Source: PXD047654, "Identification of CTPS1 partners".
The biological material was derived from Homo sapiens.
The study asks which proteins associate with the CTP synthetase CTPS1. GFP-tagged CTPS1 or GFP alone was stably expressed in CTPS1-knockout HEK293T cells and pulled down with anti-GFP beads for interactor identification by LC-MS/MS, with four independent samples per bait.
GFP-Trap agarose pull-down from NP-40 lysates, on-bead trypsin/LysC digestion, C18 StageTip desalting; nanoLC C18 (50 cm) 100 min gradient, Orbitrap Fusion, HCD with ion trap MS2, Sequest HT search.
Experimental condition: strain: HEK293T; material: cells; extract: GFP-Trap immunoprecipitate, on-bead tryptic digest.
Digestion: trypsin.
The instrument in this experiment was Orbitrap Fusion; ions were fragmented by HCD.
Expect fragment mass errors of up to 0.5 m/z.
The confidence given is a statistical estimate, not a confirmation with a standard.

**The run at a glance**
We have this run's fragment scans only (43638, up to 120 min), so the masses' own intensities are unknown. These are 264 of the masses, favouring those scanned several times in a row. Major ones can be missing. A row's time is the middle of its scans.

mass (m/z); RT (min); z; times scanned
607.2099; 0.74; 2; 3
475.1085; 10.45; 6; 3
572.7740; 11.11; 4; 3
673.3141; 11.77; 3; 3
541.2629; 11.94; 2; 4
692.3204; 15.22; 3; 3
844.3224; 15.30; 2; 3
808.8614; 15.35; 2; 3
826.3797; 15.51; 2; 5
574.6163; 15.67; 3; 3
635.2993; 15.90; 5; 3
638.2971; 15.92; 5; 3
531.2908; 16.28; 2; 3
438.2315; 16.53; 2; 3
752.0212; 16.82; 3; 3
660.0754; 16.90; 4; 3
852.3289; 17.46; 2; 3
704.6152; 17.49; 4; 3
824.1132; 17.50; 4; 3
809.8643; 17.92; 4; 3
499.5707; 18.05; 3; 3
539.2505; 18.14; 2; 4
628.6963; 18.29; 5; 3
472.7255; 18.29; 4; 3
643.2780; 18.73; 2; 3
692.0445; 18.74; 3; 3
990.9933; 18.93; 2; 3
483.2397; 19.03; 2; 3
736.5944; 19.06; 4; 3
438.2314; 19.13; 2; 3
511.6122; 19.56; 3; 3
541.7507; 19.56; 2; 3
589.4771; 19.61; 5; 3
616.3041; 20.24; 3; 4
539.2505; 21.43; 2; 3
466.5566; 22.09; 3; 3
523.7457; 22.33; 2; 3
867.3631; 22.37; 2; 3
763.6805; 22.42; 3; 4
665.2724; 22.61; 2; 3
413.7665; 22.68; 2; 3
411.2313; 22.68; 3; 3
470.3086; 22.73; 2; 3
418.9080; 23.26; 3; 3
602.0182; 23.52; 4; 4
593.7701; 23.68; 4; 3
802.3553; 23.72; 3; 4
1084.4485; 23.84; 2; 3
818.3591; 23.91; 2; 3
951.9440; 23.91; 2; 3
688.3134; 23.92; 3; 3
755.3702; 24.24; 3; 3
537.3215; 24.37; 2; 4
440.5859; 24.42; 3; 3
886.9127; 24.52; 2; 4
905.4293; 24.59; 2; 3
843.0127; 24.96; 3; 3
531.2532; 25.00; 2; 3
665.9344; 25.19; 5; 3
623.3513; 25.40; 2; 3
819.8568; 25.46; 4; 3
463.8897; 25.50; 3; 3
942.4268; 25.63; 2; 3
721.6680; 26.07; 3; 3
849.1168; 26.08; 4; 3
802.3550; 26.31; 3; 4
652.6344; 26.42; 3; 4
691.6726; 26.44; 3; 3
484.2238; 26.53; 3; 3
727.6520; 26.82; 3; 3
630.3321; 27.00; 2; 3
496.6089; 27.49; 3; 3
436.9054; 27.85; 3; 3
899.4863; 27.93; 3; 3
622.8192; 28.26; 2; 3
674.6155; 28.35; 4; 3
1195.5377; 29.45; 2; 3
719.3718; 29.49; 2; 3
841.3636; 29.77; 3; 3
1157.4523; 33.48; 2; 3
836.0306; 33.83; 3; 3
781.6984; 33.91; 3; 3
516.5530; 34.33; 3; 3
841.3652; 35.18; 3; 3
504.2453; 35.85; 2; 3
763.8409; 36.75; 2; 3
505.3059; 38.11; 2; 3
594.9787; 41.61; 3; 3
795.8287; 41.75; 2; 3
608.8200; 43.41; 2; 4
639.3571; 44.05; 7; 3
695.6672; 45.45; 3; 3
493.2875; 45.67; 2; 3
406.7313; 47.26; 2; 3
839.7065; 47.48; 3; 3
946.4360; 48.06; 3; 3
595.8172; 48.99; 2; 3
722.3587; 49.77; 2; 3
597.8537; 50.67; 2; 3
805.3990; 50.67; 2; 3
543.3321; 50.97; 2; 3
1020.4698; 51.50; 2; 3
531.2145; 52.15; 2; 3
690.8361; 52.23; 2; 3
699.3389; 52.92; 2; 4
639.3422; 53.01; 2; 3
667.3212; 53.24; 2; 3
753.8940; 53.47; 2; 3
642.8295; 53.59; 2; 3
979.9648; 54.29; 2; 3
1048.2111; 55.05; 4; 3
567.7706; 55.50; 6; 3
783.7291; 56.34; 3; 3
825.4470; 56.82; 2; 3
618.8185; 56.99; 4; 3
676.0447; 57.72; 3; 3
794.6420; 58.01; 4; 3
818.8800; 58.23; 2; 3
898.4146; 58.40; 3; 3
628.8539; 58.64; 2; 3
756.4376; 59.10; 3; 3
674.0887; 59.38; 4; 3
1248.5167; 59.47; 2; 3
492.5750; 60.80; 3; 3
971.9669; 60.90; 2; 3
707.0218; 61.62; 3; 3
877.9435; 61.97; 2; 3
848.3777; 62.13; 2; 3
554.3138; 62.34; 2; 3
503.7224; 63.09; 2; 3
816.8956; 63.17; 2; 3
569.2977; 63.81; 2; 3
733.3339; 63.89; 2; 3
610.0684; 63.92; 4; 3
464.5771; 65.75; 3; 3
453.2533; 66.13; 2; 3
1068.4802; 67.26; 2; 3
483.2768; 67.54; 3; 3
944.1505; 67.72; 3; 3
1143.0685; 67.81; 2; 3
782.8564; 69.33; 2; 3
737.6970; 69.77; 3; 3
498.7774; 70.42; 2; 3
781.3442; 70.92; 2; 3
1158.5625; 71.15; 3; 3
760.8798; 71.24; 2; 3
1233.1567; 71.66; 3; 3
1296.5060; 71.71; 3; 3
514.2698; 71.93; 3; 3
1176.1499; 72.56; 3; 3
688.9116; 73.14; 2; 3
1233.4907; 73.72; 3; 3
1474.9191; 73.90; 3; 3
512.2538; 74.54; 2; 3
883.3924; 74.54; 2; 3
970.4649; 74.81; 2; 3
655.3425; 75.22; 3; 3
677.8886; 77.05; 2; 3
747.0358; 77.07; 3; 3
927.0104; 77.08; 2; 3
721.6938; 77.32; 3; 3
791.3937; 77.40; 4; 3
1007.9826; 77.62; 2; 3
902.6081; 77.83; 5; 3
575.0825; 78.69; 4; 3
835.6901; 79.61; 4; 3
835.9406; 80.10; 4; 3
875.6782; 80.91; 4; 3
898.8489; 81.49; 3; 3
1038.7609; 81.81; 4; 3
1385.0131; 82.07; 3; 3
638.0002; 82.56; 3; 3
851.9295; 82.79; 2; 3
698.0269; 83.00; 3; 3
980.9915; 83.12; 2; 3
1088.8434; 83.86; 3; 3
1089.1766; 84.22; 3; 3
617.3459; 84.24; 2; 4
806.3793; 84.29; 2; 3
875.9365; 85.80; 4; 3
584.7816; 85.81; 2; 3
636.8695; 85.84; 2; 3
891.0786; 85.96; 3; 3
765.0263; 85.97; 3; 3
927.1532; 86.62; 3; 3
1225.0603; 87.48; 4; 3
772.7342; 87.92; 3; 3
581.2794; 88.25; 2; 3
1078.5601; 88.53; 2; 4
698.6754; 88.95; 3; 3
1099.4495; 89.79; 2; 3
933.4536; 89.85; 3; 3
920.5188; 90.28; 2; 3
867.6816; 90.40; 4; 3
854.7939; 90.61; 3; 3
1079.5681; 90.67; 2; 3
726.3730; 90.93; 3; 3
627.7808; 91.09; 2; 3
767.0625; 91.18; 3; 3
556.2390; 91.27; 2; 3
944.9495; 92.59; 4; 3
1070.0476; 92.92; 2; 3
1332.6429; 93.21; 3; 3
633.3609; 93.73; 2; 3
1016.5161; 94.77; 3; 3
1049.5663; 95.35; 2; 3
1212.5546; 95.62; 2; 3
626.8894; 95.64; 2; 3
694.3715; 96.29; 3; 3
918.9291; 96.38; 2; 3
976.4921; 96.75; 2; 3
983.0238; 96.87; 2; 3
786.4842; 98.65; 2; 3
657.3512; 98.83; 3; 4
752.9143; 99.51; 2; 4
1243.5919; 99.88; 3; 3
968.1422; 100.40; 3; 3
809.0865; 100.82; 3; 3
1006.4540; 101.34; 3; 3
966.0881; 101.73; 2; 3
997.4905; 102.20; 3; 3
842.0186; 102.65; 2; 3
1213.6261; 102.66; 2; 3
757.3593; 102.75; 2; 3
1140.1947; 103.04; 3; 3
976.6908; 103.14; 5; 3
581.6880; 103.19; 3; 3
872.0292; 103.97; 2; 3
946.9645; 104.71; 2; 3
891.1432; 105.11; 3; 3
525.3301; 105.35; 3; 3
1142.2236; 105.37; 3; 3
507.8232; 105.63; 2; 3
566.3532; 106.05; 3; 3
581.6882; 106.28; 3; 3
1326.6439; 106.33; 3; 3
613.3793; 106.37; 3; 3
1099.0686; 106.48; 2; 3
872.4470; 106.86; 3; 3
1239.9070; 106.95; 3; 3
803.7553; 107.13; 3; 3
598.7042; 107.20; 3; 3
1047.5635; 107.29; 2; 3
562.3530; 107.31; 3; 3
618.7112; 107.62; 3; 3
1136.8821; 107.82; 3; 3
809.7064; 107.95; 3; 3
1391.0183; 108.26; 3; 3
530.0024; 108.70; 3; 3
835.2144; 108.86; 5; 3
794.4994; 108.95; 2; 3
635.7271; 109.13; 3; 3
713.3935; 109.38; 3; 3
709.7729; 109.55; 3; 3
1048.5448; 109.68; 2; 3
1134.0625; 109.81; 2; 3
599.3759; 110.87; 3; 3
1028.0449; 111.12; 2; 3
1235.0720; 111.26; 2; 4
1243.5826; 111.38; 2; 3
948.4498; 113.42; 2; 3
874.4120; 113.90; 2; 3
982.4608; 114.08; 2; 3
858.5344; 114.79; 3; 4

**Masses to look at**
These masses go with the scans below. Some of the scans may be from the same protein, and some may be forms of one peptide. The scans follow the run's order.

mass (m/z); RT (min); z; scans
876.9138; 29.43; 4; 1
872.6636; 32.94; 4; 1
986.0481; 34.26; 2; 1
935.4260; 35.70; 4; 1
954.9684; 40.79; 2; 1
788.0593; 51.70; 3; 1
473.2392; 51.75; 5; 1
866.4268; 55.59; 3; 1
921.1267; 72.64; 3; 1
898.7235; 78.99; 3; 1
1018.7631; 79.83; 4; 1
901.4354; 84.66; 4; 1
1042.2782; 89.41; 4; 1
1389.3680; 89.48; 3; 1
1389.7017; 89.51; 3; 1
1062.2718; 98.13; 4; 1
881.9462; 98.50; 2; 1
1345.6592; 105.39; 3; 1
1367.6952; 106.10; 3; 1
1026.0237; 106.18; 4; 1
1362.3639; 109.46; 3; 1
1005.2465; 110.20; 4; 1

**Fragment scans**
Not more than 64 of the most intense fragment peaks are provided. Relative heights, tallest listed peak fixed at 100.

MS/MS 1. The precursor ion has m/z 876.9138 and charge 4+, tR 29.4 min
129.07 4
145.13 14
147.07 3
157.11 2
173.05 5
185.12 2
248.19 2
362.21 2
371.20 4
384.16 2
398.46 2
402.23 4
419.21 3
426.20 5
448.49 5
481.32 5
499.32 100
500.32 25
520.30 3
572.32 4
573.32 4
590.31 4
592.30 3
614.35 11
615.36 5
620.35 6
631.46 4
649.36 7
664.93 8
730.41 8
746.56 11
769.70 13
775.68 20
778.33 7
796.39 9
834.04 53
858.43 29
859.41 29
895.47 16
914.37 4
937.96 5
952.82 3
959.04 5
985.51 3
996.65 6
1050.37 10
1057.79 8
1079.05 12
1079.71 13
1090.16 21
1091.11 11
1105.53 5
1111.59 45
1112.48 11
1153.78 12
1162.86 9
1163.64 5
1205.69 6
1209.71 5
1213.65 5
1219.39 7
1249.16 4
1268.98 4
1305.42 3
Suggested sequence: TAPSGSEYRHPGASDRPQPTAMNSIVM[Oxidation]ETGNTK selected as M+1 (prob. 85%); or another sequence or form (prob. 15%)
From: Pleiotropic regulator 1 (PLRG1, O43660)
Ion assignments: 129.07 is y1-H2O, 145.13 is a2, 147.07 is y1, 173.05 is b2, 248.19 is y2, 362.21 is y3, 402.23 is y4-NH3, 419.21 is y4, 520.30 is y5, 592.30 is b11^2, 649.36 is y6, 778.33 is y7-H2O, 796.39 is y7, 895.47 is y8, 1079.05 is y30^3, 1111.59 is y31^3

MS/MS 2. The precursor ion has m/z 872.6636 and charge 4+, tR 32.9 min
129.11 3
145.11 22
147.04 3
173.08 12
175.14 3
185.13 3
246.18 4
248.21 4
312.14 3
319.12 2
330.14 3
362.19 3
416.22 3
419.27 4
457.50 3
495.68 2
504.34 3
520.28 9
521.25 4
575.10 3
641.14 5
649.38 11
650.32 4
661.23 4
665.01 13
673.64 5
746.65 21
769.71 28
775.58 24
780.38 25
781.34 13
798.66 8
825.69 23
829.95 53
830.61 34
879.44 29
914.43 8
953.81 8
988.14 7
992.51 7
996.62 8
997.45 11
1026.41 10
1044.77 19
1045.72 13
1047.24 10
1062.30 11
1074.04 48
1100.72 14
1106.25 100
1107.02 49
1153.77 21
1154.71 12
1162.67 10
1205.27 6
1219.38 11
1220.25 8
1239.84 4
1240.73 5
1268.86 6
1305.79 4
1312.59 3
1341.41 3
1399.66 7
Suggested sequence: TAPSGSEYRHPGASDRPQPTAMNSIVMETGNTK (prob. 99%)
From: Pleiotropic regulator 1 (PLRG1, O43660)
Ion assignments: 129.11 is y1-H2O, 145.11 is a2, 147.04 is y1, 173.08 is b2, 248.21 is y2, 362.19 is y3, 419.27 is y4, 520.28 is y5, 649.38 is y6, 650.32 is y6 iso1, 665.01 is b19^3, 780.38 is y7, 781.34 is y7 iso1, 879.44 is y8, 992.51 is y9, 1044.77 is y29^3, 1047.24 is b20^2, 1106.25 is y31^3, 1205.27 is b23^2, 1240.73 is b12

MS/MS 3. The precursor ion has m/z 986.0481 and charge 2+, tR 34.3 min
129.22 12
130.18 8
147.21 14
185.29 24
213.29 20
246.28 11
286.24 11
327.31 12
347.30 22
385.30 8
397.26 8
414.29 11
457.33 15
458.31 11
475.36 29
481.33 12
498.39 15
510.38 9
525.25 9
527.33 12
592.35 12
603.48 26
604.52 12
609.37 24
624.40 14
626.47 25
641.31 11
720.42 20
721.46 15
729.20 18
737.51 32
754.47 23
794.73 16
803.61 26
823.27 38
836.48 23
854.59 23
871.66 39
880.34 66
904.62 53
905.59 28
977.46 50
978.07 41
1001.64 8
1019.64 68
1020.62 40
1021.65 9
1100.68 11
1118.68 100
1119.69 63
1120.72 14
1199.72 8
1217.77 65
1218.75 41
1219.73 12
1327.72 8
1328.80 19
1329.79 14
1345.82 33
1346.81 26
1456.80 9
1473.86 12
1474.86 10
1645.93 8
Suggested sequence: VLNGNQQVVDTSLKQTVK (prob. 99%)
From: FMR1-interacting protein NUFIP2 (NUFIP2, Q7Z417)
Ion assignments: 129.22 is y1-H2O, 147.21 is y1, 185.29 is a2, 213.29 is b2, 246.28 is y2, 327.31 is b3, 347.30 is y3, 457.33 is y4-H2O, 475.36 is y4, 481.33 is b5-NH3, 498.39 is b5, 510.38 is y9^2, 603.48 is y5, 604.52 is y5 iso1, 609.37 is b6-NH3, 626.47 is b6, 737.51 is y13^2 or b7-NH3, 754.47 is b7, 794.73 is y14^2, 803.61 is y7, 823.27 is y15^2, 836.48 is b8-NH3, 880.34 is y16^2, 904.62 is y8, 905.59 is y8 iso1, 977.46 is prec-H2O^2, 1001.64 is y9-H2O, 1019.64 is y9, 1020.62 is y9 iso1, 1100.68 is y10-H2O, 1118.68 is y10, 1119.69 is y10 iso1, 1199.72 is y11-H2O, 1217.77 is y11, 1218.75 is y11 iso1, 1327.72 is y12-H2O, 1328.80 is y12-NH3, 1329.79 is y12-NH3 iso1, 1345.82 is y12, 1346.81 is y12 iso1, 1456.80 is y13-NH3, 1473.86 is y13, 1474.86 is y13 iso1

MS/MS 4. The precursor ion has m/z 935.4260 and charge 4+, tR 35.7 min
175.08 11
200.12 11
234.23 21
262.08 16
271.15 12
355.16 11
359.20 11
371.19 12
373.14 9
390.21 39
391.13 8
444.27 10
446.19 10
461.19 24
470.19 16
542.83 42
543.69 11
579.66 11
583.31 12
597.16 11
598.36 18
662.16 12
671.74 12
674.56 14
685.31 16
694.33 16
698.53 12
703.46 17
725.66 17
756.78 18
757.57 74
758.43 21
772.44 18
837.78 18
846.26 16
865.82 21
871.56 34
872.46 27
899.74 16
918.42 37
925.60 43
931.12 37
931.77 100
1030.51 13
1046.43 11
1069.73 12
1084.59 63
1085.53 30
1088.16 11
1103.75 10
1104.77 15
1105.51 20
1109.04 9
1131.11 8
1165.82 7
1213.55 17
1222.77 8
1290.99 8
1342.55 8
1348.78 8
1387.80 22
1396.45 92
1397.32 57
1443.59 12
Suggested sequence: NFQAATESVPNSGNIHNGSLEQTEEPETSSHSPSR (prob. 90%)
From: Protein FAM193A (FAM193A, P78312)
Ion assignments: 175.08 is y1, 234.23 is a2, 262.08 is y2 or b2, 359.20 is y3, 373.14 is b3-NH3, 390.21 is b3, 391.13 is b3 iso1, 444.27 is b4-NH3, 446.19 is y4, 461.19 is b4, 542.83 is y10^2, 583.31 is y5, 757.57 is y7, 758.43 is y7 iso1, 1084.59 is y10 or b21^2, 1213.55 is y11, 1290.99 is y24^2, 1342.55 is y12, 1396.45 is y26^2, 1443.59 is y13

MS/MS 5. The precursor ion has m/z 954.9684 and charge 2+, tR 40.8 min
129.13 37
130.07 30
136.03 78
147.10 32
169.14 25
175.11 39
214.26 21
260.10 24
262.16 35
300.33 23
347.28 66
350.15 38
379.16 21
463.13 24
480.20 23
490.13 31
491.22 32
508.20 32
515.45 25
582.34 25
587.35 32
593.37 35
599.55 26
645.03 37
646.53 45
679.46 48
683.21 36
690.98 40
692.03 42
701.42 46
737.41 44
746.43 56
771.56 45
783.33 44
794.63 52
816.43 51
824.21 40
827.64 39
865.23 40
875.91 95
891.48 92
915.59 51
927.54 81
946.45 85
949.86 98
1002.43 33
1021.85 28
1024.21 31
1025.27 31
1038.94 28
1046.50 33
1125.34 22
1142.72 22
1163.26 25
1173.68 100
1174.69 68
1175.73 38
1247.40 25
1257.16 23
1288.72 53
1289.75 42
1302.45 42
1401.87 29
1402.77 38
Suggested sequence: TGYGELN[Deamidated]GNAGEREISLK (prob. 85%); or another sequence or form (prob. 15%)
From: FMR1-interacting protein NUFIP2 (NUFIP2, Q7Z417)
Ion assignments: 129.13 is y1-H2O, 136.03 is imm Y, 147.10 is y1, 260.10 is y2, 347.28 is y3, 379.16 is b4, 480.20 is a5, 508.20 is b5, 587.35 is y11^2, 645.03 is y12^2, 701.42 is y13^2, 794.63 is y15^2, 875.91 is y16^2, 946.45 is prec-H2O^2, 1002.43 is y9, 1173.68 is y11, 1174.69 is y11 iso1, 1288.72 is y12, 1289.75 is y12 iso1, 1401.87 is y13

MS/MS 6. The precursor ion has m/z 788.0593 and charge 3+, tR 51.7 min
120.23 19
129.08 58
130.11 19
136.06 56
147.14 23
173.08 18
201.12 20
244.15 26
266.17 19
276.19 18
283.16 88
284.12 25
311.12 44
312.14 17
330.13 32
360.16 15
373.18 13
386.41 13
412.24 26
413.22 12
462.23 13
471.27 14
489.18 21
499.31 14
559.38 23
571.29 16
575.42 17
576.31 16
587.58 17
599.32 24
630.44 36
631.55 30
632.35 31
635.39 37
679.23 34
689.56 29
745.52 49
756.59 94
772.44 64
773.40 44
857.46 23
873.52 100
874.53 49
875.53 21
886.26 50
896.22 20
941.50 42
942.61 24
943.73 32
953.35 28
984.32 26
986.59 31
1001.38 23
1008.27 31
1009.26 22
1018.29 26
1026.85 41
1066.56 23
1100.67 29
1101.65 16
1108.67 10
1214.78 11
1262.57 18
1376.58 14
Suggested sequence: YFFNKEGDFNNLTAAAFHKK (prob. 98%)
From: Periodic tryptophan protein 2 homolog (PWP2, Q15269)
Ion assignments: 120.23 is imm F, 129.08 is y1-H2O, 136.06 is imm Y, 147.14 is y1, 283.16 is a2, 311.12 is b2, 412.24 is y3, 559.38 is y4, 630.44 is y5, 745.52 is b12^2, 772.44 is y7, 873.52 is y8, 874.53 is y8 iso1, 896.22 is y16^2, 953.35 is y17^2, 986.59 is y9, 1001.38 is b8, 1026.85 is y18^2, 1100.67 is y10, 1101.65 is y10 iso1, 1108.67 is b19^2, 1214.78 is y11, 1262.57 is b10, 1376.58 is b11

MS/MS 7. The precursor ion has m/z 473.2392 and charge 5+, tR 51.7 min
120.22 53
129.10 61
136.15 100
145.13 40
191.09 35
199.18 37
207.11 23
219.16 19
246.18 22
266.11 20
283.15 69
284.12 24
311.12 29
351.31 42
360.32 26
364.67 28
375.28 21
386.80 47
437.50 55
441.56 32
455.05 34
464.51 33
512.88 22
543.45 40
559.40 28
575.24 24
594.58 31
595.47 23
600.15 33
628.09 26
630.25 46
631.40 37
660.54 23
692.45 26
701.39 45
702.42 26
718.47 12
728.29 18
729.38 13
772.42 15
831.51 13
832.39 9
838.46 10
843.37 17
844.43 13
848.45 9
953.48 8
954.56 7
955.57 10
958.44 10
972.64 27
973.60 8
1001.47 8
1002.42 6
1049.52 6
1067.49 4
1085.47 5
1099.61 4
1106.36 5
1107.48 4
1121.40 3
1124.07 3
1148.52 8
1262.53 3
Same neutral mass as scan 6, at another charge and at about the same time. Recurring here: that scan's b2, b8, b10, y4, y5, y7 and y17^2.
Suggested sequence: YFFNKEGDFNNLTAAAFHKK (prob. 98%)
From: Periodic tryptophan protein 2 homolog (PWP2, Q15269)
Ion assignments: 120.22 is imm F, 129.10 is y1-H2O, 136.15 is imm Y, 283.15 is a2, 311.12 is b2, 386.80 is y7^2, 437.50 is y8^2, 559.40 is y4, 575.24 is b9^2, 630.25 is y5, 701.39 is y6, 702.42 is y6 iso1, 772.42 is y7, 831.51 is b14^2, 953.48 is y17^2, 1001.47 is b8, 1002.42 is b8 iso1, 1099.61 is b19-H2O^2, 1148.52 is b9, 1262.53 is b10

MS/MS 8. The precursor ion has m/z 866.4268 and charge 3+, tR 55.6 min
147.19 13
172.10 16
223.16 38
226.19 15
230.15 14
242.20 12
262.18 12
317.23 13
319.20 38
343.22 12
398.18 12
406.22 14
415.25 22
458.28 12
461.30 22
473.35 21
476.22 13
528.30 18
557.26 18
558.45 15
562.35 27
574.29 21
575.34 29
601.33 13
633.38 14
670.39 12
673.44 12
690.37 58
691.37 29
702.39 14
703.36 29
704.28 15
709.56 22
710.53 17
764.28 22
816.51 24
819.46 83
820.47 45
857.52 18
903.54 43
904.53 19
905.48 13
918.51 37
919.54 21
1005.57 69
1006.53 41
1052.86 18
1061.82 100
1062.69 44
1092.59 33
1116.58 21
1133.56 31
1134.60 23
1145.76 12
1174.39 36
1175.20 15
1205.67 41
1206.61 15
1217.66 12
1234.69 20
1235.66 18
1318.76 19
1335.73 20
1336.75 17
Suggested sequence: NGFSSVQ[Deamidated]ATQLQTTQSVEGATGSAVK (prob. 40%); or NGFSSVQATQLQTTQ[Deamidated]SVEGATGSAVK (prob. 25%); or NGFSSVQATQ[Deamidated]LQTTQSVEGATGSAVK (prob. 15%); or NGFSSVQATQLQ[Deamidated]TTQSVEGATGSAVK (prob. 10%)
From: Ubiquitin-associated protein 2-like (UBAP2L, Q14157)
Ion assignments, assuming the first: 147.19 is y1, 172.10 is b2, 317.23 is y3, 319.20 is b3, 406.22 is b4, 461.30 is y5, 476.22 is b5-NH3, 562.35 is y6, 574.29 is b6-H2O, 575.34 is b6-NH3, 633.38 is y7, 673.44 is b13-H2O^2 or y8-NH3, 690.37 is y8, 691.37 is y8 iso1, 703.36 is b7-H2O, 819.46 is y9, 820.47 is y9 iso1, 903.54 is y18^2, 918.51 is y10, 919.54 is y10 iso1, 1005.57 is y11, 1006.53 is y11 iso1, 1116.58 is b11-H2O or y12-NH3, 1133.56 is y12, 1234.69 is y13, 1235.66 is y13 iso1, 1335.73 is y14, 1336.75 is y14 iso1

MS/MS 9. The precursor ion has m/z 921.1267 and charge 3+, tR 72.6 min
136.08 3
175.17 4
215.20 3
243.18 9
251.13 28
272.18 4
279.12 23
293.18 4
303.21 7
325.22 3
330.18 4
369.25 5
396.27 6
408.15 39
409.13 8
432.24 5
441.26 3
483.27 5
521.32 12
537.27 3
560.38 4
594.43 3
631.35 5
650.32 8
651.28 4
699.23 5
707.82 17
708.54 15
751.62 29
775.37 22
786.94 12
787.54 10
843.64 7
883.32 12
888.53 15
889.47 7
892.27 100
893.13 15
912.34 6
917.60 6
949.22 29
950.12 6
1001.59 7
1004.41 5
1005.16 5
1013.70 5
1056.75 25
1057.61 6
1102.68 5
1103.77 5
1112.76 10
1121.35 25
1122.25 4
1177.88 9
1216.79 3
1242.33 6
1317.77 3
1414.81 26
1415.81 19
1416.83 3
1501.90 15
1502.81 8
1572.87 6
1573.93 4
Suggested sequence: DYEIESQNPLASPTNTLLGSAKEQR (prob. 99%)
From: FMR1-interacting protein NUFIP2 (NUFIP2, Q7Z417)
Ion assignments: 136.08 is imm Y, 175.17 is y1, 251.13 is a2, 279.12 is b2, 303.21 is y2, 408.15 is b3, 409.13 is b3 iso1, 432.24 is y3, 521.32 is b4, 560.38 is y4, 631.35 is y5, 650.32 is b5, 651.28 is b5 iso1, 707.82 is y13^2, 751.62 is y14^2, 775.37 is y7, 786.94 is y15^2, 843.64 is y16^2, 888.53 is y8, 889.47 is y8 iso1, 892.27 is y17^2, 949.22 is y18^2, 1001.59 is y9, 1056.75 is y20^2, 1102.68 is y10, 1121.35 is y21^2, 1177.88 is y22^2, 1216.79 is y11, 1242.33 is y23^2, 1317.77 is y12, 1414.81 is y13, 1415.81 is y13 iso1, 1501.90 is y14, 1502.81 is y14 iso1, 1572.87 is y15, 1573.93 is y15 iso1

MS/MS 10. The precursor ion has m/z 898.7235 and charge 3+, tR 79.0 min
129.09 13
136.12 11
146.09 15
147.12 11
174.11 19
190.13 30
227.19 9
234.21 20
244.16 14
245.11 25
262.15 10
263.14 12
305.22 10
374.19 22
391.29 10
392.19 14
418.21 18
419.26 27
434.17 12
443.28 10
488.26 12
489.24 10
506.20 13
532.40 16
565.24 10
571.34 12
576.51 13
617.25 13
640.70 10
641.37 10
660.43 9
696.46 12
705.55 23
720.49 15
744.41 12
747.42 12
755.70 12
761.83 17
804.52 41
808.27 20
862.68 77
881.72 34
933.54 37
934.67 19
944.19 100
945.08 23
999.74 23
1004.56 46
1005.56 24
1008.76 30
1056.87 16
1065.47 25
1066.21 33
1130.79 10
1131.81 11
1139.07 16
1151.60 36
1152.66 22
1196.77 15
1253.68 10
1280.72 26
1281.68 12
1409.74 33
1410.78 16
Suggested sequence: [Acetyl]-MEDM[Oxidation]NEYSNIEEFAEGSKINASK (prob. 75%); or [Acetyl]-M[Oxidation]EDMNEYSNIEEFAEGSKINASK (prob. 20%)
From: Heterogeneous nuclear ribonucleoprotein D-like (HNRNPDL, O14979)
Ion assignments, assuming the first: 129.09 is y1-H2O, 136.12 is imm Y, 146.09 is a1, 147.12 is y1, 174.11 is b1, 234.21 is y2, 305.22 is y3, 418.21 is b3, 419.26 is y4, 532.40 is y5, 565.24 is b4, 576.51 is y11^2, 660.43 is y6, 696.46 is y13-H2O^2, 705.55 is y13^2, 747.42 is y7, 761.83 is y14^2, 804.52 is y8, 808.27 is b6, 862.68 is y16^2, 881.72 is b14^2, 933.54 is y9, 934.67 is y9 iso1, 944.19 is y17^2, 1004.56 is y10, 1005.56 is y10 iso1, 1008.76 is y18^2, 1065.47 is y19^2, 1151.60 is y11, 1152.66 is y11 iso1, 1196.77 is y21^2, 1280.72 is y12, 1281.68 is y12 iso1, 1409.74 is y13, 1410.78 is y13 iso1

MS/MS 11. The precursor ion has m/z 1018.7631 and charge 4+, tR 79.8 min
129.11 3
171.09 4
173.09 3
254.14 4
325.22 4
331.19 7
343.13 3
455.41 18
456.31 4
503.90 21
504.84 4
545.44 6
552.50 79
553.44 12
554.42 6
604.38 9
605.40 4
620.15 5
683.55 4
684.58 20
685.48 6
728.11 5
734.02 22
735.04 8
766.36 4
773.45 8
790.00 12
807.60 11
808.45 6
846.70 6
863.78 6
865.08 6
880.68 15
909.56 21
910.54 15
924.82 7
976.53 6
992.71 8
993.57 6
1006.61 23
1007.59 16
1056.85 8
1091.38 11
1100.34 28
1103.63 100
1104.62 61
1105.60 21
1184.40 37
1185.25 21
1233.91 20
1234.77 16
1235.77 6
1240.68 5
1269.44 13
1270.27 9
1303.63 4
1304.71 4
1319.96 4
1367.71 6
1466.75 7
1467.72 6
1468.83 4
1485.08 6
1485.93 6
Suggested sequence: RQAFTPSSTMMEVFLQ[Deamidated]EKSPAVATSTAAPPPPSSPLPSK (prob. 80%); or another sequence or form (prob. 20%)
From: Ubiquitin-associated protein 2-like (UBAP2L, Q14157), if the peptide is right
Ion assignments: 331.19 is y3, 455.41 is y9^2, 503.90 is y10^2, 552.50 is y11^2, 604.38 is b5, 605.40 is b5 iso1, 683.55 is b6-H2O, 684.58 is b12^2, 807.60 is b14^2, 880.68 is b24^3, 909.56 is y9, 910.54 is y9 iso1, 976.53 is b9, 1006.61 is y10, 1007.59 is y10 iso1, 1100.34 is y23-H2O^2 or b19^2, 1103.63 is y11, 1104.62 is y11 iso1, 1184.40 is b21^2, 1233.91 is b22^2 or y36-H2O^3, 1269.44 is b23^2, 1367.71 is b12, 1466.75 is b13, 1467.72 is b13 iso1

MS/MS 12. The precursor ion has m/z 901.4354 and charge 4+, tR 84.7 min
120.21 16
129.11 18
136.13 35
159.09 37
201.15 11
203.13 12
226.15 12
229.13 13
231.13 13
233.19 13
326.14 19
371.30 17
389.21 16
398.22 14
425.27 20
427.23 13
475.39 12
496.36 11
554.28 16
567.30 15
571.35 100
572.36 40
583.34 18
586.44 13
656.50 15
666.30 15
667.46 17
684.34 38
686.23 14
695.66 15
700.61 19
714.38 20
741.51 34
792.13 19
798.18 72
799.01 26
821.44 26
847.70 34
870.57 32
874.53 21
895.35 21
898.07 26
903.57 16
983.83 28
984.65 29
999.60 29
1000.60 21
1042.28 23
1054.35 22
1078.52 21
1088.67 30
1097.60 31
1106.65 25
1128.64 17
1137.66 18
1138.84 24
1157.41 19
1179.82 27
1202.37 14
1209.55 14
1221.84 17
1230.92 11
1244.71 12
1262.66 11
Suggested sequence: MSMKEVDEQMLNVQNKNSSYFVEWIPNNVK selected as M+1 (prob. 90%)
Ion assignments: 120.21 is imm F, 129.11 is y1-H2O, 136.13 is imm Y, 159.09 is imm W, 201.15 is b2-H2O, 571.35 is y5, 572.36 is y5 iso1, 667.46 is y6-NH3, 684.34 is y6, 792.13 is y13^2, 821.44 is b7, 870.57 is y7, 999.60 is y8, 1000.60 is y8 iso1, 1054.35 is b18^2, 1078.52 is b9, 1088.67 is b19-H2O^2, 1097.60 is b19^2, 1209.55 is b10, 1262.66 is y21^2

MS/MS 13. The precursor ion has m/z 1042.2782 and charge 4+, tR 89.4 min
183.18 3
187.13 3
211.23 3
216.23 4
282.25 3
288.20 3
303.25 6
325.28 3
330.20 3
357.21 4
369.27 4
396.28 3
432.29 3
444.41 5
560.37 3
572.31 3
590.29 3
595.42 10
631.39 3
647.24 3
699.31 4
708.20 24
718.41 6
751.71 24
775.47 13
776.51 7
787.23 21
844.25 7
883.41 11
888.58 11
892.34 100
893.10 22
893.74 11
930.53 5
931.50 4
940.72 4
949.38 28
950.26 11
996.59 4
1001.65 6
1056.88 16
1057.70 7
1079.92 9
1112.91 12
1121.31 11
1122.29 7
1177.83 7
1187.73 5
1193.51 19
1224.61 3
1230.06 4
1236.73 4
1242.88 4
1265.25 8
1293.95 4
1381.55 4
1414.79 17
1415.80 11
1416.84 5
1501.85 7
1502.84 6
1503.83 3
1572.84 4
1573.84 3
Against scan 9, this peptide measures about 1404.73 Da heavier. Shared peaks include that scan's y14^2, y15, y15^2, y17^2, y18^2, y20^2, y21^2 and y22^2.
Suggested sequence: ADTSSQGALVFLSKDYEIESQNPLASPTNTLLGSAKEQR (prob. 99%)
From: FMR1-interacting protein NUFIP2 (NUFIP2, Q7Z417)
Ion assignments: 187.13 is b2, 288.20 is b3, 303.25 is y2, 357.21 is b4-H2O, 432.29 is y3, 560.37 is y4, 572.31 is b6-H2O, 590.29 is b6, 631.39 is y5, 647.24 is b7, 708.20 is y13^2, 751.71 is y14^2, 775.47 is y7, 776.51 is y7 iso1, 787.23 is y15^2, 888.58 is y8, 892.34 is y17^2, 930.53 is b10, 949.38 is y18^2, 1001.65 is y9, 1056.88 is y20^2, 1079.92 is y29^3, 1112.91 is y30^3 or y21-NH3^2, 1121.31 is y21^2, 1177.83 is y22^2, 1381.55 is y25^2, 1414.79 is y13, 1415.80 is y13 iso1, 1501.85 is y14, 1572.84 is y15, 1573.84 is y15 iso1

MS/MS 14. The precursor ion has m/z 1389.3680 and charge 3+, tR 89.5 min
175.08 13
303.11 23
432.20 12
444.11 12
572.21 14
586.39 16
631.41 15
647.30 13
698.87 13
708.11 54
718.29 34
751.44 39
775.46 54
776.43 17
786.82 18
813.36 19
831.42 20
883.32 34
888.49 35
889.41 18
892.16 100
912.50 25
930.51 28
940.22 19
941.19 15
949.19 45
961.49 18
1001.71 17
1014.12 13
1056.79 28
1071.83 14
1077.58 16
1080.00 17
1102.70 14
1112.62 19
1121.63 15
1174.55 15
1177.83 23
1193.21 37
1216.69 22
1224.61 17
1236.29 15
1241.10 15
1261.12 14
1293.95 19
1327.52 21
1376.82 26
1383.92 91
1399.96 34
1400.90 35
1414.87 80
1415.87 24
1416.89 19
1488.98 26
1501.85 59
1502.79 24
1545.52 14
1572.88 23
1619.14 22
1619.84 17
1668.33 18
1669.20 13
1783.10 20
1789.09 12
Same neutral mass as scan 13, in a different charge state and at about the same time. Recurring here: that scan's y13^2, y14, y14^2, y15, y17^2, y18^2, y20^2 and y22^2.
Suggested sequence: ADTSSQGALVFLSKDYEIESQNPLASPTNTLLGSAKEQR (prob. 99%)
From: FMR1-interacting protein NUFIP2 (NUFIP2, Q7Z417)
Ion assignments: 175.08 is y1, 303.11 is y2, 432.20 is y3, 444.11 is b5-H2O, 572.21 is b6-H2O, 631.41 is y5, 647.30 is b7, 708.11 is y13^2, 718.29 is b8, 751.44 is y14^2, 775.46 is y7, 776.43 is y7 iso1, 813.36 is b9-H2O, 831.42 is b9, 888.49 is y8, 889.41 is y8 iso1, 892.16 is y17^2, 912.50 is b10-H2O, 930.51 is b10, 949.19 is y18^2, 1001.71 is y9, 1056.79 is y20^2, 1071.83 is b20^2, 1077.58 is b11, 1102.70 is y10, 1177.83 is y22^2, 1216.69 is y11, 1241.10 is b23^2, 1293.95 is y36^3, 1327.52 is y37^3, 1376.82 is b26^2, 1414.87 is y13, 1415.87 is y13 iso1, 1488.98 is y27^2, 1501.85 is y14, 1545.52 is y28^2, 1572.88 is y15, 1619.14 is y29^2, 1668.33 is y30^2, 1783.10 is y17, 1789.09 is y33^2

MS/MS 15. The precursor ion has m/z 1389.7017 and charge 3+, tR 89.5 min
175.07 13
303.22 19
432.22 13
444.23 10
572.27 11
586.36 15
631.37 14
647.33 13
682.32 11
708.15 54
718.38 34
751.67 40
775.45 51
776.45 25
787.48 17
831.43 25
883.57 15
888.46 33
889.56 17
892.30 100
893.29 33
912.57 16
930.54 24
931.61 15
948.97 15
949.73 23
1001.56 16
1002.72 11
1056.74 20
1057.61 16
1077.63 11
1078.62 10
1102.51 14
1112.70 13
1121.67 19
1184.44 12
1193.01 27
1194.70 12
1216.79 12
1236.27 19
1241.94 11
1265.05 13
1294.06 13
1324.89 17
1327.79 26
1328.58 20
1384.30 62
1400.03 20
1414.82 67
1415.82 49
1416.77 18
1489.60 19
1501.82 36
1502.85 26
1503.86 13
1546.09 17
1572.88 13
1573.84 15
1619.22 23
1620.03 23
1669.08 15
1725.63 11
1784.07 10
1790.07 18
Suggested sequence: ADTSSQGALVFLSKDYEIESQ[Deamidated]NPLASPTNTLLGSAKEQR (prob. 35%); or ADTSSQGALVFLSKDYEIESQN[Deamidated]PLASPTNTLLGSAKEQR (prob. 25%); or ADTSSQGALVFLSKDYEIESQNPLASPTN[Deamidated]TLLGSAKEQR (prob. 15%); or ADTSSQGALVFLSKDYEIESQNPLASPTNTLLGSAKEQR selected as M+1 (prob. 10%); or another sequence or form (prob. 15%)
From: FMR1-interacting protein NUFIP2 (NUFIP2, Q7Z417), if the peptide is right
Ion assignments, assuming the first: 175.07 is y1, 303.22 is y2, 432.22 is y3, 444.23 is b5-H2O, 572.27 is b6-H2O, 631.37 is y5, 647.33 is b7, 708.15 is y13^2, 718.38 is y6 or b8, 751.67 is y14^2, 775.45 is y7, 776.45 is y7 iso1, 831.43 is b9, 888.46 is y8, 889.56 is y8 iso1, 892.30 is y17^2, 912.57 is b10-H2O, 930.54 is b10, 931.61 is b10 iso1, 948.97 is y18^2, 1001.56 is y9, 1002.72 is y9 iso1, 1077.63 is b11, 1078.62 is b11 iso1, 1112.70 is y21-H2O^2, 1121.67 is y21^2, 1193.01 is b22^2, 1216.79 is y11, 1236.27 is y34^3, 1241.94 is b23^2, 1265.05 is y35^3, 1294.06 is y36^3, 1327.79 is y37^3, 1414.82 is y13, 1415.82 is y13 iso1, 1489.60 is y27^2, 1501.82 is y14, 1502.85 is y14 iso1, 1546.09 is y28^2, 1572.88 is y15, 1573.84 is y15 iso1, 1619.22 is y29^2, 1669.08 is y30^2, 1725.63 is y31^2 or b33^2

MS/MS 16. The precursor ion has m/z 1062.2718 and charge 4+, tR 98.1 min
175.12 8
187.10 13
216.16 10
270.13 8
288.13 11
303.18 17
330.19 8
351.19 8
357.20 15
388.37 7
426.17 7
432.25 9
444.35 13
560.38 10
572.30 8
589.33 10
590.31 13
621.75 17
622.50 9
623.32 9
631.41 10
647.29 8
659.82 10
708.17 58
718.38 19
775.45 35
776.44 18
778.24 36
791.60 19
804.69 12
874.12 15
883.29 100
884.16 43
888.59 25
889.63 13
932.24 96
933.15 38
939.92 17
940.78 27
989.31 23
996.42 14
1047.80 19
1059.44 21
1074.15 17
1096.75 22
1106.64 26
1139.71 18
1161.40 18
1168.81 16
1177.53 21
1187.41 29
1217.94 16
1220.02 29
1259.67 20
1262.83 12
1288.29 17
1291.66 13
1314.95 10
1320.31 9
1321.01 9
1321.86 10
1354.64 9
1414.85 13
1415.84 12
Compared with scan 13, this peptide measures about 79.97 Da heavier. Recurring here: that scan's y2, y3, y4, y5, y7, y8, y13 and y13^2. Shifted by that mass, divided by the ion's charge: that scan's y14^2 to 791.60, y17^2 to 932.24, y18^2 to 989.31, y20^2 to 1096.75, y21^2 to 1161.40.
Suggested sequence: ADTSSQGALVFLSKDYEIESQNPLAS[Phospho]PTNTLLGSAKEQR (prob. 98%)
From: FMR1-interacting protein NUFIP2 (NUFIP2, Q7Z417)
Ion assignments: 175.12 is y1, 187.10 is b2, 270.13 is b3-H2O, 288.13 is b3, 303.18 is y2, 357.20 is b4-H2O, 388.37 is y7^2, 432.25 is y3, 560.38 is y4, 572.30 is b6-H2O, 590.31 is b6, 631.41 is y5, 647.29 is b7, 708.17 is y13^2, 718.38 is y6 or b8, 775.45 is y7, 776.44 is y7 iso1, 778.24 is y15-H3PO4^2, 791.60 is y14^2, 883.29 is y17-H3PO4^2 or y16^2, 888.59 is y8, 889.63 is y8 iso1, 932.24 is y17^2, 989.31 is y18^2, 1047.80 is y20-H3PO4^2, 1096.75 is y20^2, 1161.40 is y21^2, 1168.81 is y22-H3PO4^2, 1217.94 is y22^2, 1220.02 is y33^3, 1259.67 is b13-H2O, 1291.66 is y35^3, 1414.85 is y13, 1415.84 is y13 iso1

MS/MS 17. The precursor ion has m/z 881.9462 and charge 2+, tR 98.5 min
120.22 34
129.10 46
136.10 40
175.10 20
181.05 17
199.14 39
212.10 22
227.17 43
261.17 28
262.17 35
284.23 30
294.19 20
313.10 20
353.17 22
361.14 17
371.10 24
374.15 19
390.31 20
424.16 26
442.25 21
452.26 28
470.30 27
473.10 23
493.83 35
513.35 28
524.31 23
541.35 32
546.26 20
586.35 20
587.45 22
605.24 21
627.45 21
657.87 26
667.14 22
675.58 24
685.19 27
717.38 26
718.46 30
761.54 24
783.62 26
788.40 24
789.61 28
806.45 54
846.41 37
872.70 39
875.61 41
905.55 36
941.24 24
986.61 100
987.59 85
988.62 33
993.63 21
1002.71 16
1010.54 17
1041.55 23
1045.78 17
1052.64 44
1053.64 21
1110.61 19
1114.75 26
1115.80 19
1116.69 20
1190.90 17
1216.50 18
Suggested sequence: no confident match

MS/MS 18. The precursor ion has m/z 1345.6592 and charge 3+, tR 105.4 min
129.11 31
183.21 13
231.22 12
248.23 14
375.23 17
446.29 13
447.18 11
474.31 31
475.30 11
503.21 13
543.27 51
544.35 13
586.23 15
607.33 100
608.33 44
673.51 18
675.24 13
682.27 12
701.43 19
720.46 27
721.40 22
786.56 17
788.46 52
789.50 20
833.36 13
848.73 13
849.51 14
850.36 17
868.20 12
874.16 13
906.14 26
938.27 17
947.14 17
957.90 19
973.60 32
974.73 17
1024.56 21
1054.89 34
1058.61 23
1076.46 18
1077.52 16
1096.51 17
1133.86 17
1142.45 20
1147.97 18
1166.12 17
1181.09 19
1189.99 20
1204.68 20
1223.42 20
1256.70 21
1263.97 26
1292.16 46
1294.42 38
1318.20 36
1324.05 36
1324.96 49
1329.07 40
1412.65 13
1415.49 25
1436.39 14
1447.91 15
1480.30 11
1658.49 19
Suggested sequence: KVFVGGLSPDTSEEQIKEYFGAFGEIENIELPM[Oxidation]DTK selected as M+1 (prob. 60%); or KVFVGGLSPDTSEEQ[Deamidated]IKEYFGAFGEIENIELPM[Oxidation]DTK (prob. 20%); or another sequence or form (prob. 20%)
From: Heterogeneous nuclear ribonucleoprotein D-like (HNRNPDL, O14979), if the peptide is right
Ion assignments, assuming the first: 129.11 is y1-H2O, 231.22 is y2-NH3, 248.23 is y2, 375.23 is b3, 446.29 is a4, 474.31 is b4, 475.30 is b4 iso1, 607.33 is y5, 608.33 is y5 iso1, 701.43 is b7, 720.46 is y6, 788.46 is b8, 789.50 is b8 iso1, 849.51 is y7, 1054.89 is b19^2, 1058.61 is y9-H2O, 1076.46 is y9, 1256.70 is b23-H2O^2, 1294.42 is b24^2 or y22^2, 1415.49 is b26^2

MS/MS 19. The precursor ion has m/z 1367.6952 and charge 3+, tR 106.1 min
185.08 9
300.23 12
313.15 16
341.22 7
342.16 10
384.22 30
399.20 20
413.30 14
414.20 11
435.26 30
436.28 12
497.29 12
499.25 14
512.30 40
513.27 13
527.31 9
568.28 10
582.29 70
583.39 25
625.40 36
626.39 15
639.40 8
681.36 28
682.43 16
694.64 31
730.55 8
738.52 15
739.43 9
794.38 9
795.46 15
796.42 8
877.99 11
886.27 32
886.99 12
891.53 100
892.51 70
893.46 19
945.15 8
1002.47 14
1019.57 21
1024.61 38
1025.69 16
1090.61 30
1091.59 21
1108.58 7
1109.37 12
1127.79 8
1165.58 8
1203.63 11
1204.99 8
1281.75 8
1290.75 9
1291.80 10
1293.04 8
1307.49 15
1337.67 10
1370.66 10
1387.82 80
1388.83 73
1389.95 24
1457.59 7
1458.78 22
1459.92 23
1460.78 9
Suggested sequence: IDLAVLLGKTPSTM[Oxidation]ENDSSNLDPSQAPSLAQPLVFSNSK (prob. 99%)
From: Ubiquitin-associated protein 2-like (UBAP2L, Q14157)
Ion assignments: 341.22 is y6^2, 342.16 is b3, 413.30 is b4, 435.26 is y4, 436.28 is y4 iso1, 512.30 is b5, 513.27 is b5 iso1, 582.29 is y5, 583.39 is y5 iso1, 625.40 is b6, 626.39 is b6 iso1, 681.36 is y6, 682.43 is y6 iso1, 694.64 is y13^2, 738.52 is b7, 739.43 is b7 iso1, 794.38 is y7, 795.46 is b8, 796.42 is b8 iso1, 886.27 is y17^2, 891.53 is y8, 892.51 is y8 iso1, 1019.57 is y9, 1024.61 is b10, 1025.69 is b10 iso1, 1090.61 is y10, 1091.59 is y10 iso1, 1108.58 is b21^2, 1203.63 is y11, 1281.75 is a13, 1290.75 is y12, 1291.80 is b13-H2O or y37^3, 1387.82 is y13, 1388.83 is y13 iso1, 1458.78 is y14, 1459.92 is y14 iso1

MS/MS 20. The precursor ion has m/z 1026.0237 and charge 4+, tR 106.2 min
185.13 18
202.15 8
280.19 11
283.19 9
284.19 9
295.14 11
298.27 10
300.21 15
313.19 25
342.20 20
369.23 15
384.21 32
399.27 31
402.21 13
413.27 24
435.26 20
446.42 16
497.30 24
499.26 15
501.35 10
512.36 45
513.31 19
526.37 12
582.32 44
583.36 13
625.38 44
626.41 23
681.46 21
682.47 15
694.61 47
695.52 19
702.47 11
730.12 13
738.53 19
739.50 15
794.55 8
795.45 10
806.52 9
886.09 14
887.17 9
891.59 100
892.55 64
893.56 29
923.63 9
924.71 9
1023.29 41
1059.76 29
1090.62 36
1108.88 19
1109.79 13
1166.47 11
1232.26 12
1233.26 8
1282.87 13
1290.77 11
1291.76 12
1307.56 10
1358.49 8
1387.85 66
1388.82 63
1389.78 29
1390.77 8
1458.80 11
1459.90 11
The same neutral mass as scan 19, in a different charge state and at about the same time. Recurring here: scan 19's y7, y8, y10, y12, y13, y13^2, y14 and y17^2.
Suggested sequence: IDLAVLLGKTPSTM[Oxidation]ENDSSNLDPSQAPSLAQPLVFSNSK (prob. 99%)
From: Ubiquitin-associated protein 2-like (UBAP2L, Q14157)
Ion assignments: 342.20 is b3, 413.27 is b4, 435.26 is y4, 446.42 is y8^2, 512.36 is b5, 513.31 is b5 iso1, 582.32 is y5, 583.36 is y5 iso1, 625.38 is b6, 626.41 is b6 iso1, 681.46 is y6, 694.61 is y13^2, 730.12 is y14^2, 738.53 is b7, 794.55 is y7, 795.45 is b8, 886.09 is y17^2, 891.59 is y8, 892.55 is y8 iso1, 923.63 is b9, 1090.62 is y10, 1108.88 is b21^2, 1166.47 is b22^2, 1290.77 is y12, 1291.76 is b13-H2O or y37^3, 1387.85 is y13, 1388.82 is y13 iso1, 1458.80 is y14, 1459.90 is y14 iso1

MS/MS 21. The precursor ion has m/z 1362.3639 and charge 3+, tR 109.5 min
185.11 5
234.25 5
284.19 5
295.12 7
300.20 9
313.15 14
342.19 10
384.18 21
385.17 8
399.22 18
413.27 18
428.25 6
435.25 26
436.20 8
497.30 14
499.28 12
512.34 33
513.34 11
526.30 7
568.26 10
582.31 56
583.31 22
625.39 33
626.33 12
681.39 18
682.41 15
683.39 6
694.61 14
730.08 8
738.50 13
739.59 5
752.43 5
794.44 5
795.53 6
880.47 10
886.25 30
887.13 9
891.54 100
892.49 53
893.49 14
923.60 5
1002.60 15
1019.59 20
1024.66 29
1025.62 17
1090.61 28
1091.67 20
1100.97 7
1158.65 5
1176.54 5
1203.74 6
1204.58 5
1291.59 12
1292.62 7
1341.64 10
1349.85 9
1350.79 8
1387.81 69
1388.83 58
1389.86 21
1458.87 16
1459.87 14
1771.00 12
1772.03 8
Relative to scan 19, this peptide measures about 15.99 Da lighter. Recurring here: that scan's y8, y9, y10, y11, y13, y13^2, y14 and y17^2.
Suggested sequence: IDLAVLLGKTPSTMENDSSNLDPSQAPSLAQPLVFSNSK (prob. 99%)
From: Ubiquitin-associated protein 2-like (UBAP2L, Q14157)
Ion assignments: 234.25 is y2, 342.19 is b3, 413.27 is b4, 435.25 is y4, 436.20 is y4 iso1, 512.34 is b5, 513.34 is b5 iso1, 582.31 is y5, 583.31 is y5 iso1, 625.39 is b6, 626.33 is b6 iso1, 681.39 is y6, 694.61 is y13^2, 730.08 is y14^2, 738.50 is b7, 739.59 is b7 iso1, 794.44 is y7, 795.53 is b8, 886.25 is y17^2, 891.54 is y8, 892.49 is y8 iso1, 923.60 is b9, 1002.60 is y9-NH3, 1019.59 is y9, 1024.66 is b10, 1025.62 is b10 iso1, 1090.61 is y10, 1091.67 is y10 iso1, 1203.74 is y11, 1204.58 is y11 iso1, 1349.85 is b26^2, 1387.81 is y13, 1458.87 is y14, 1459.87 is y14 iso1, 1771.00 is y17, 1772.03 is y17 iso1

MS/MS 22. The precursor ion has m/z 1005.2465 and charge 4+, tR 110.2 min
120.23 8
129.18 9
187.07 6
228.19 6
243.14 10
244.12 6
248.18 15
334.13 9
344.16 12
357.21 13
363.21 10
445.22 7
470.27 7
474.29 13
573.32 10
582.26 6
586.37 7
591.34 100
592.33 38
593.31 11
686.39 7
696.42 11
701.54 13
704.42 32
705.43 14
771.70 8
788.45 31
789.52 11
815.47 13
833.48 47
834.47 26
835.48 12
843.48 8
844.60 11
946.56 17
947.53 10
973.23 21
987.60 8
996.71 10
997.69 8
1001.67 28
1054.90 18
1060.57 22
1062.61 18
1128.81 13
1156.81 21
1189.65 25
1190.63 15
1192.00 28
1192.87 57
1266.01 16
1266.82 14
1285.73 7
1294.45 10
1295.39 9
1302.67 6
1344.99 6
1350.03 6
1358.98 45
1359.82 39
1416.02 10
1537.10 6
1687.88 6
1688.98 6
Suggested sequence: KVFVGGLSPDTSEEQIKEYFGAFGEIENIELPMDTK (prob. 99%)
From: Heterogeneous nuclear ribonucleoprotein D-like (HNRNPDL, O14979)
Ion assignments: 120.23 is imm F, 129.18 is y1-H2O, 228.19 is b2, 248.18 is y2, 357.21 is b3-H2O, 363.21 is y3, 474.29 is b4, 573.32 is y5-H2O, 591.34 is y5, 592.33 is y5 iso1, 686.39 is y6-H2O, 701.54 is b7, 704.42 is y6, 705.43 is y6 iso1, 788.45 is b8, 789.52 is b8 iso1, 815.47 is y7-H2O or y21^3, 833.48 is y7, 834.47 is y7 iso1, 844.60 is b16^2, 946.56 is y8, 947.53 is y8 iso1, 973.23 is b18^2, 1054.90 is b19^2, 1060.57 is y9, 1062.61 is b29^3, 1156.81 is b21^2, 1189.65 is y10, 1190.63 is y10 iso1, 1192.00 is b22^2, 1266.01 is b23^2, 1294.45 is b24^2, 1302.67 is y11, 1358.98 is b25^2, 1416.02 is y24^2, 1537.10 is b28^2, 1687.88 is b16, 1688.98 is b16 iso1

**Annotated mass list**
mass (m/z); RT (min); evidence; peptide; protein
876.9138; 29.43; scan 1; TAPSGSEYRHPGASDRPQPTAMNSIVM[Oxidation]ETGNTK selected as M+1; PLRG1
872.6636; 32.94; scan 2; TAPSGSEYRHPGASDRPQPTAMNSIVMETGNTK; PLRG1
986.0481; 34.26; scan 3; VLNGNQQVVDTSLKQTVK; NUFIP2
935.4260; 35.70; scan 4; NFQAATESVPNSGNIHNGSLEQTEEPETSSHSPSR; FAM193A
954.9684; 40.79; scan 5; TGYGELN[Deamidated]GNAGEREISLK; NUFIP2
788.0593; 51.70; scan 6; YFFNKEGDFNNLTAAAFHKK; PWP2
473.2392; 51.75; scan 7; YFFNKEGDFNNLTAAAFHKK; PWP2
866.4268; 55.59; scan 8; NGFSSVQ[Deamidated]ATQLQTTQSVEGATGSAVK (site uncertain); UBAP2L
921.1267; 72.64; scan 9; DYEIESQNPLASPTNTLLGSAKEQR; NUFIP2
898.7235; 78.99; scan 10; [Acetyl]-MEDM[Oxidation]NEYSNIEEFAEGSKINASK (site uncertain); HNRNPDL
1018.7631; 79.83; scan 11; RQAFTPSSTMMEVFLQ[Deamidated]EKSPAVATSTAAPPPPSSPLPSK (uncertain); UBAP2L, if the peptide is right
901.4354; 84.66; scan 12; MSMKEVDEQMLNVQNKNSSYFVEWIPNNVK selected as M+1; -
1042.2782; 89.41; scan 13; ADTSSQGALVFLSKDYEIESQNPLASPTNTLLGSAKEQR; NUFIP2
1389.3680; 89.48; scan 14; ADTSSQGALVFLSKDYEIESQNPLASPTNTLLGSAKEQR; NUFIP2
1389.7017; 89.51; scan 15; ADTSSQGALVFLSKDYEIESQ[Deamidated]NPLASPTNTLLGSAKEQR (only a guess); NUFIP2, if the peptide is right
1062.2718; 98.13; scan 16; ADTSSQGALVFLSKDYEIESQNPLAS[Phospho]PTNTLLGSAKEQR; NUFIP2
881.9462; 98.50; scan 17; no label; -
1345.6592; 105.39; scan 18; KVFVGGLSPDTSEEQIKEYFGAFGEIENIELPM[Oxidation]DTK selected as M+1 (uncertain); HNRNPDL, if the peptide is right
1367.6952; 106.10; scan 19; IDLAVLLGKTPSTM[Oxidation]ENDSSNLDPSQAPSLAQPLVFSNSK; UBAP2L
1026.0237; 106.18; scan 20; IDLAVLLGKTPSTM[Oxidation]ENDSSNLDPSQAPSLAQPLVFSNSK; UBAP2L
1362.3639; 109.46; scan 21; IDLAVLLGKTPSTMENDSSNLDPSQAPSLAQPLVFSNSK; UBAP2L
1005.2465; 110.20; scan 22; KVFVGGLSPDTSEEQIKEYFGAFGEIENIELPMDTK; HNRNPDL

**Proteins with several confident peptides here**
- Scans 3, 5, 9, 13, 14 and 16: 4 peptides of FMR1-interacting protein NUFIP2 (NUFIP2, Q7Z417). These scans cover residues 92-109, 123-140 and 604-642 of its 695 residues. Scan 15 may belong here too.
- Scans 8, 19, 20 and 21: 2 peptides of Ubiquitin-associated protein 2-like (UBAP2L, Q14157). These scans cover residues 282-320 and 619-644 of its 1087 residues. Scan 11 may belong here too.
- Scans 10 and 22: 2 peptides of Heterogeneous nuclear ribonucleoprotein D-like (HNRNPDL, O14979). These scans cover residues 120-142 and 234-269 of its 420 residues. Scan 18 may belong here too.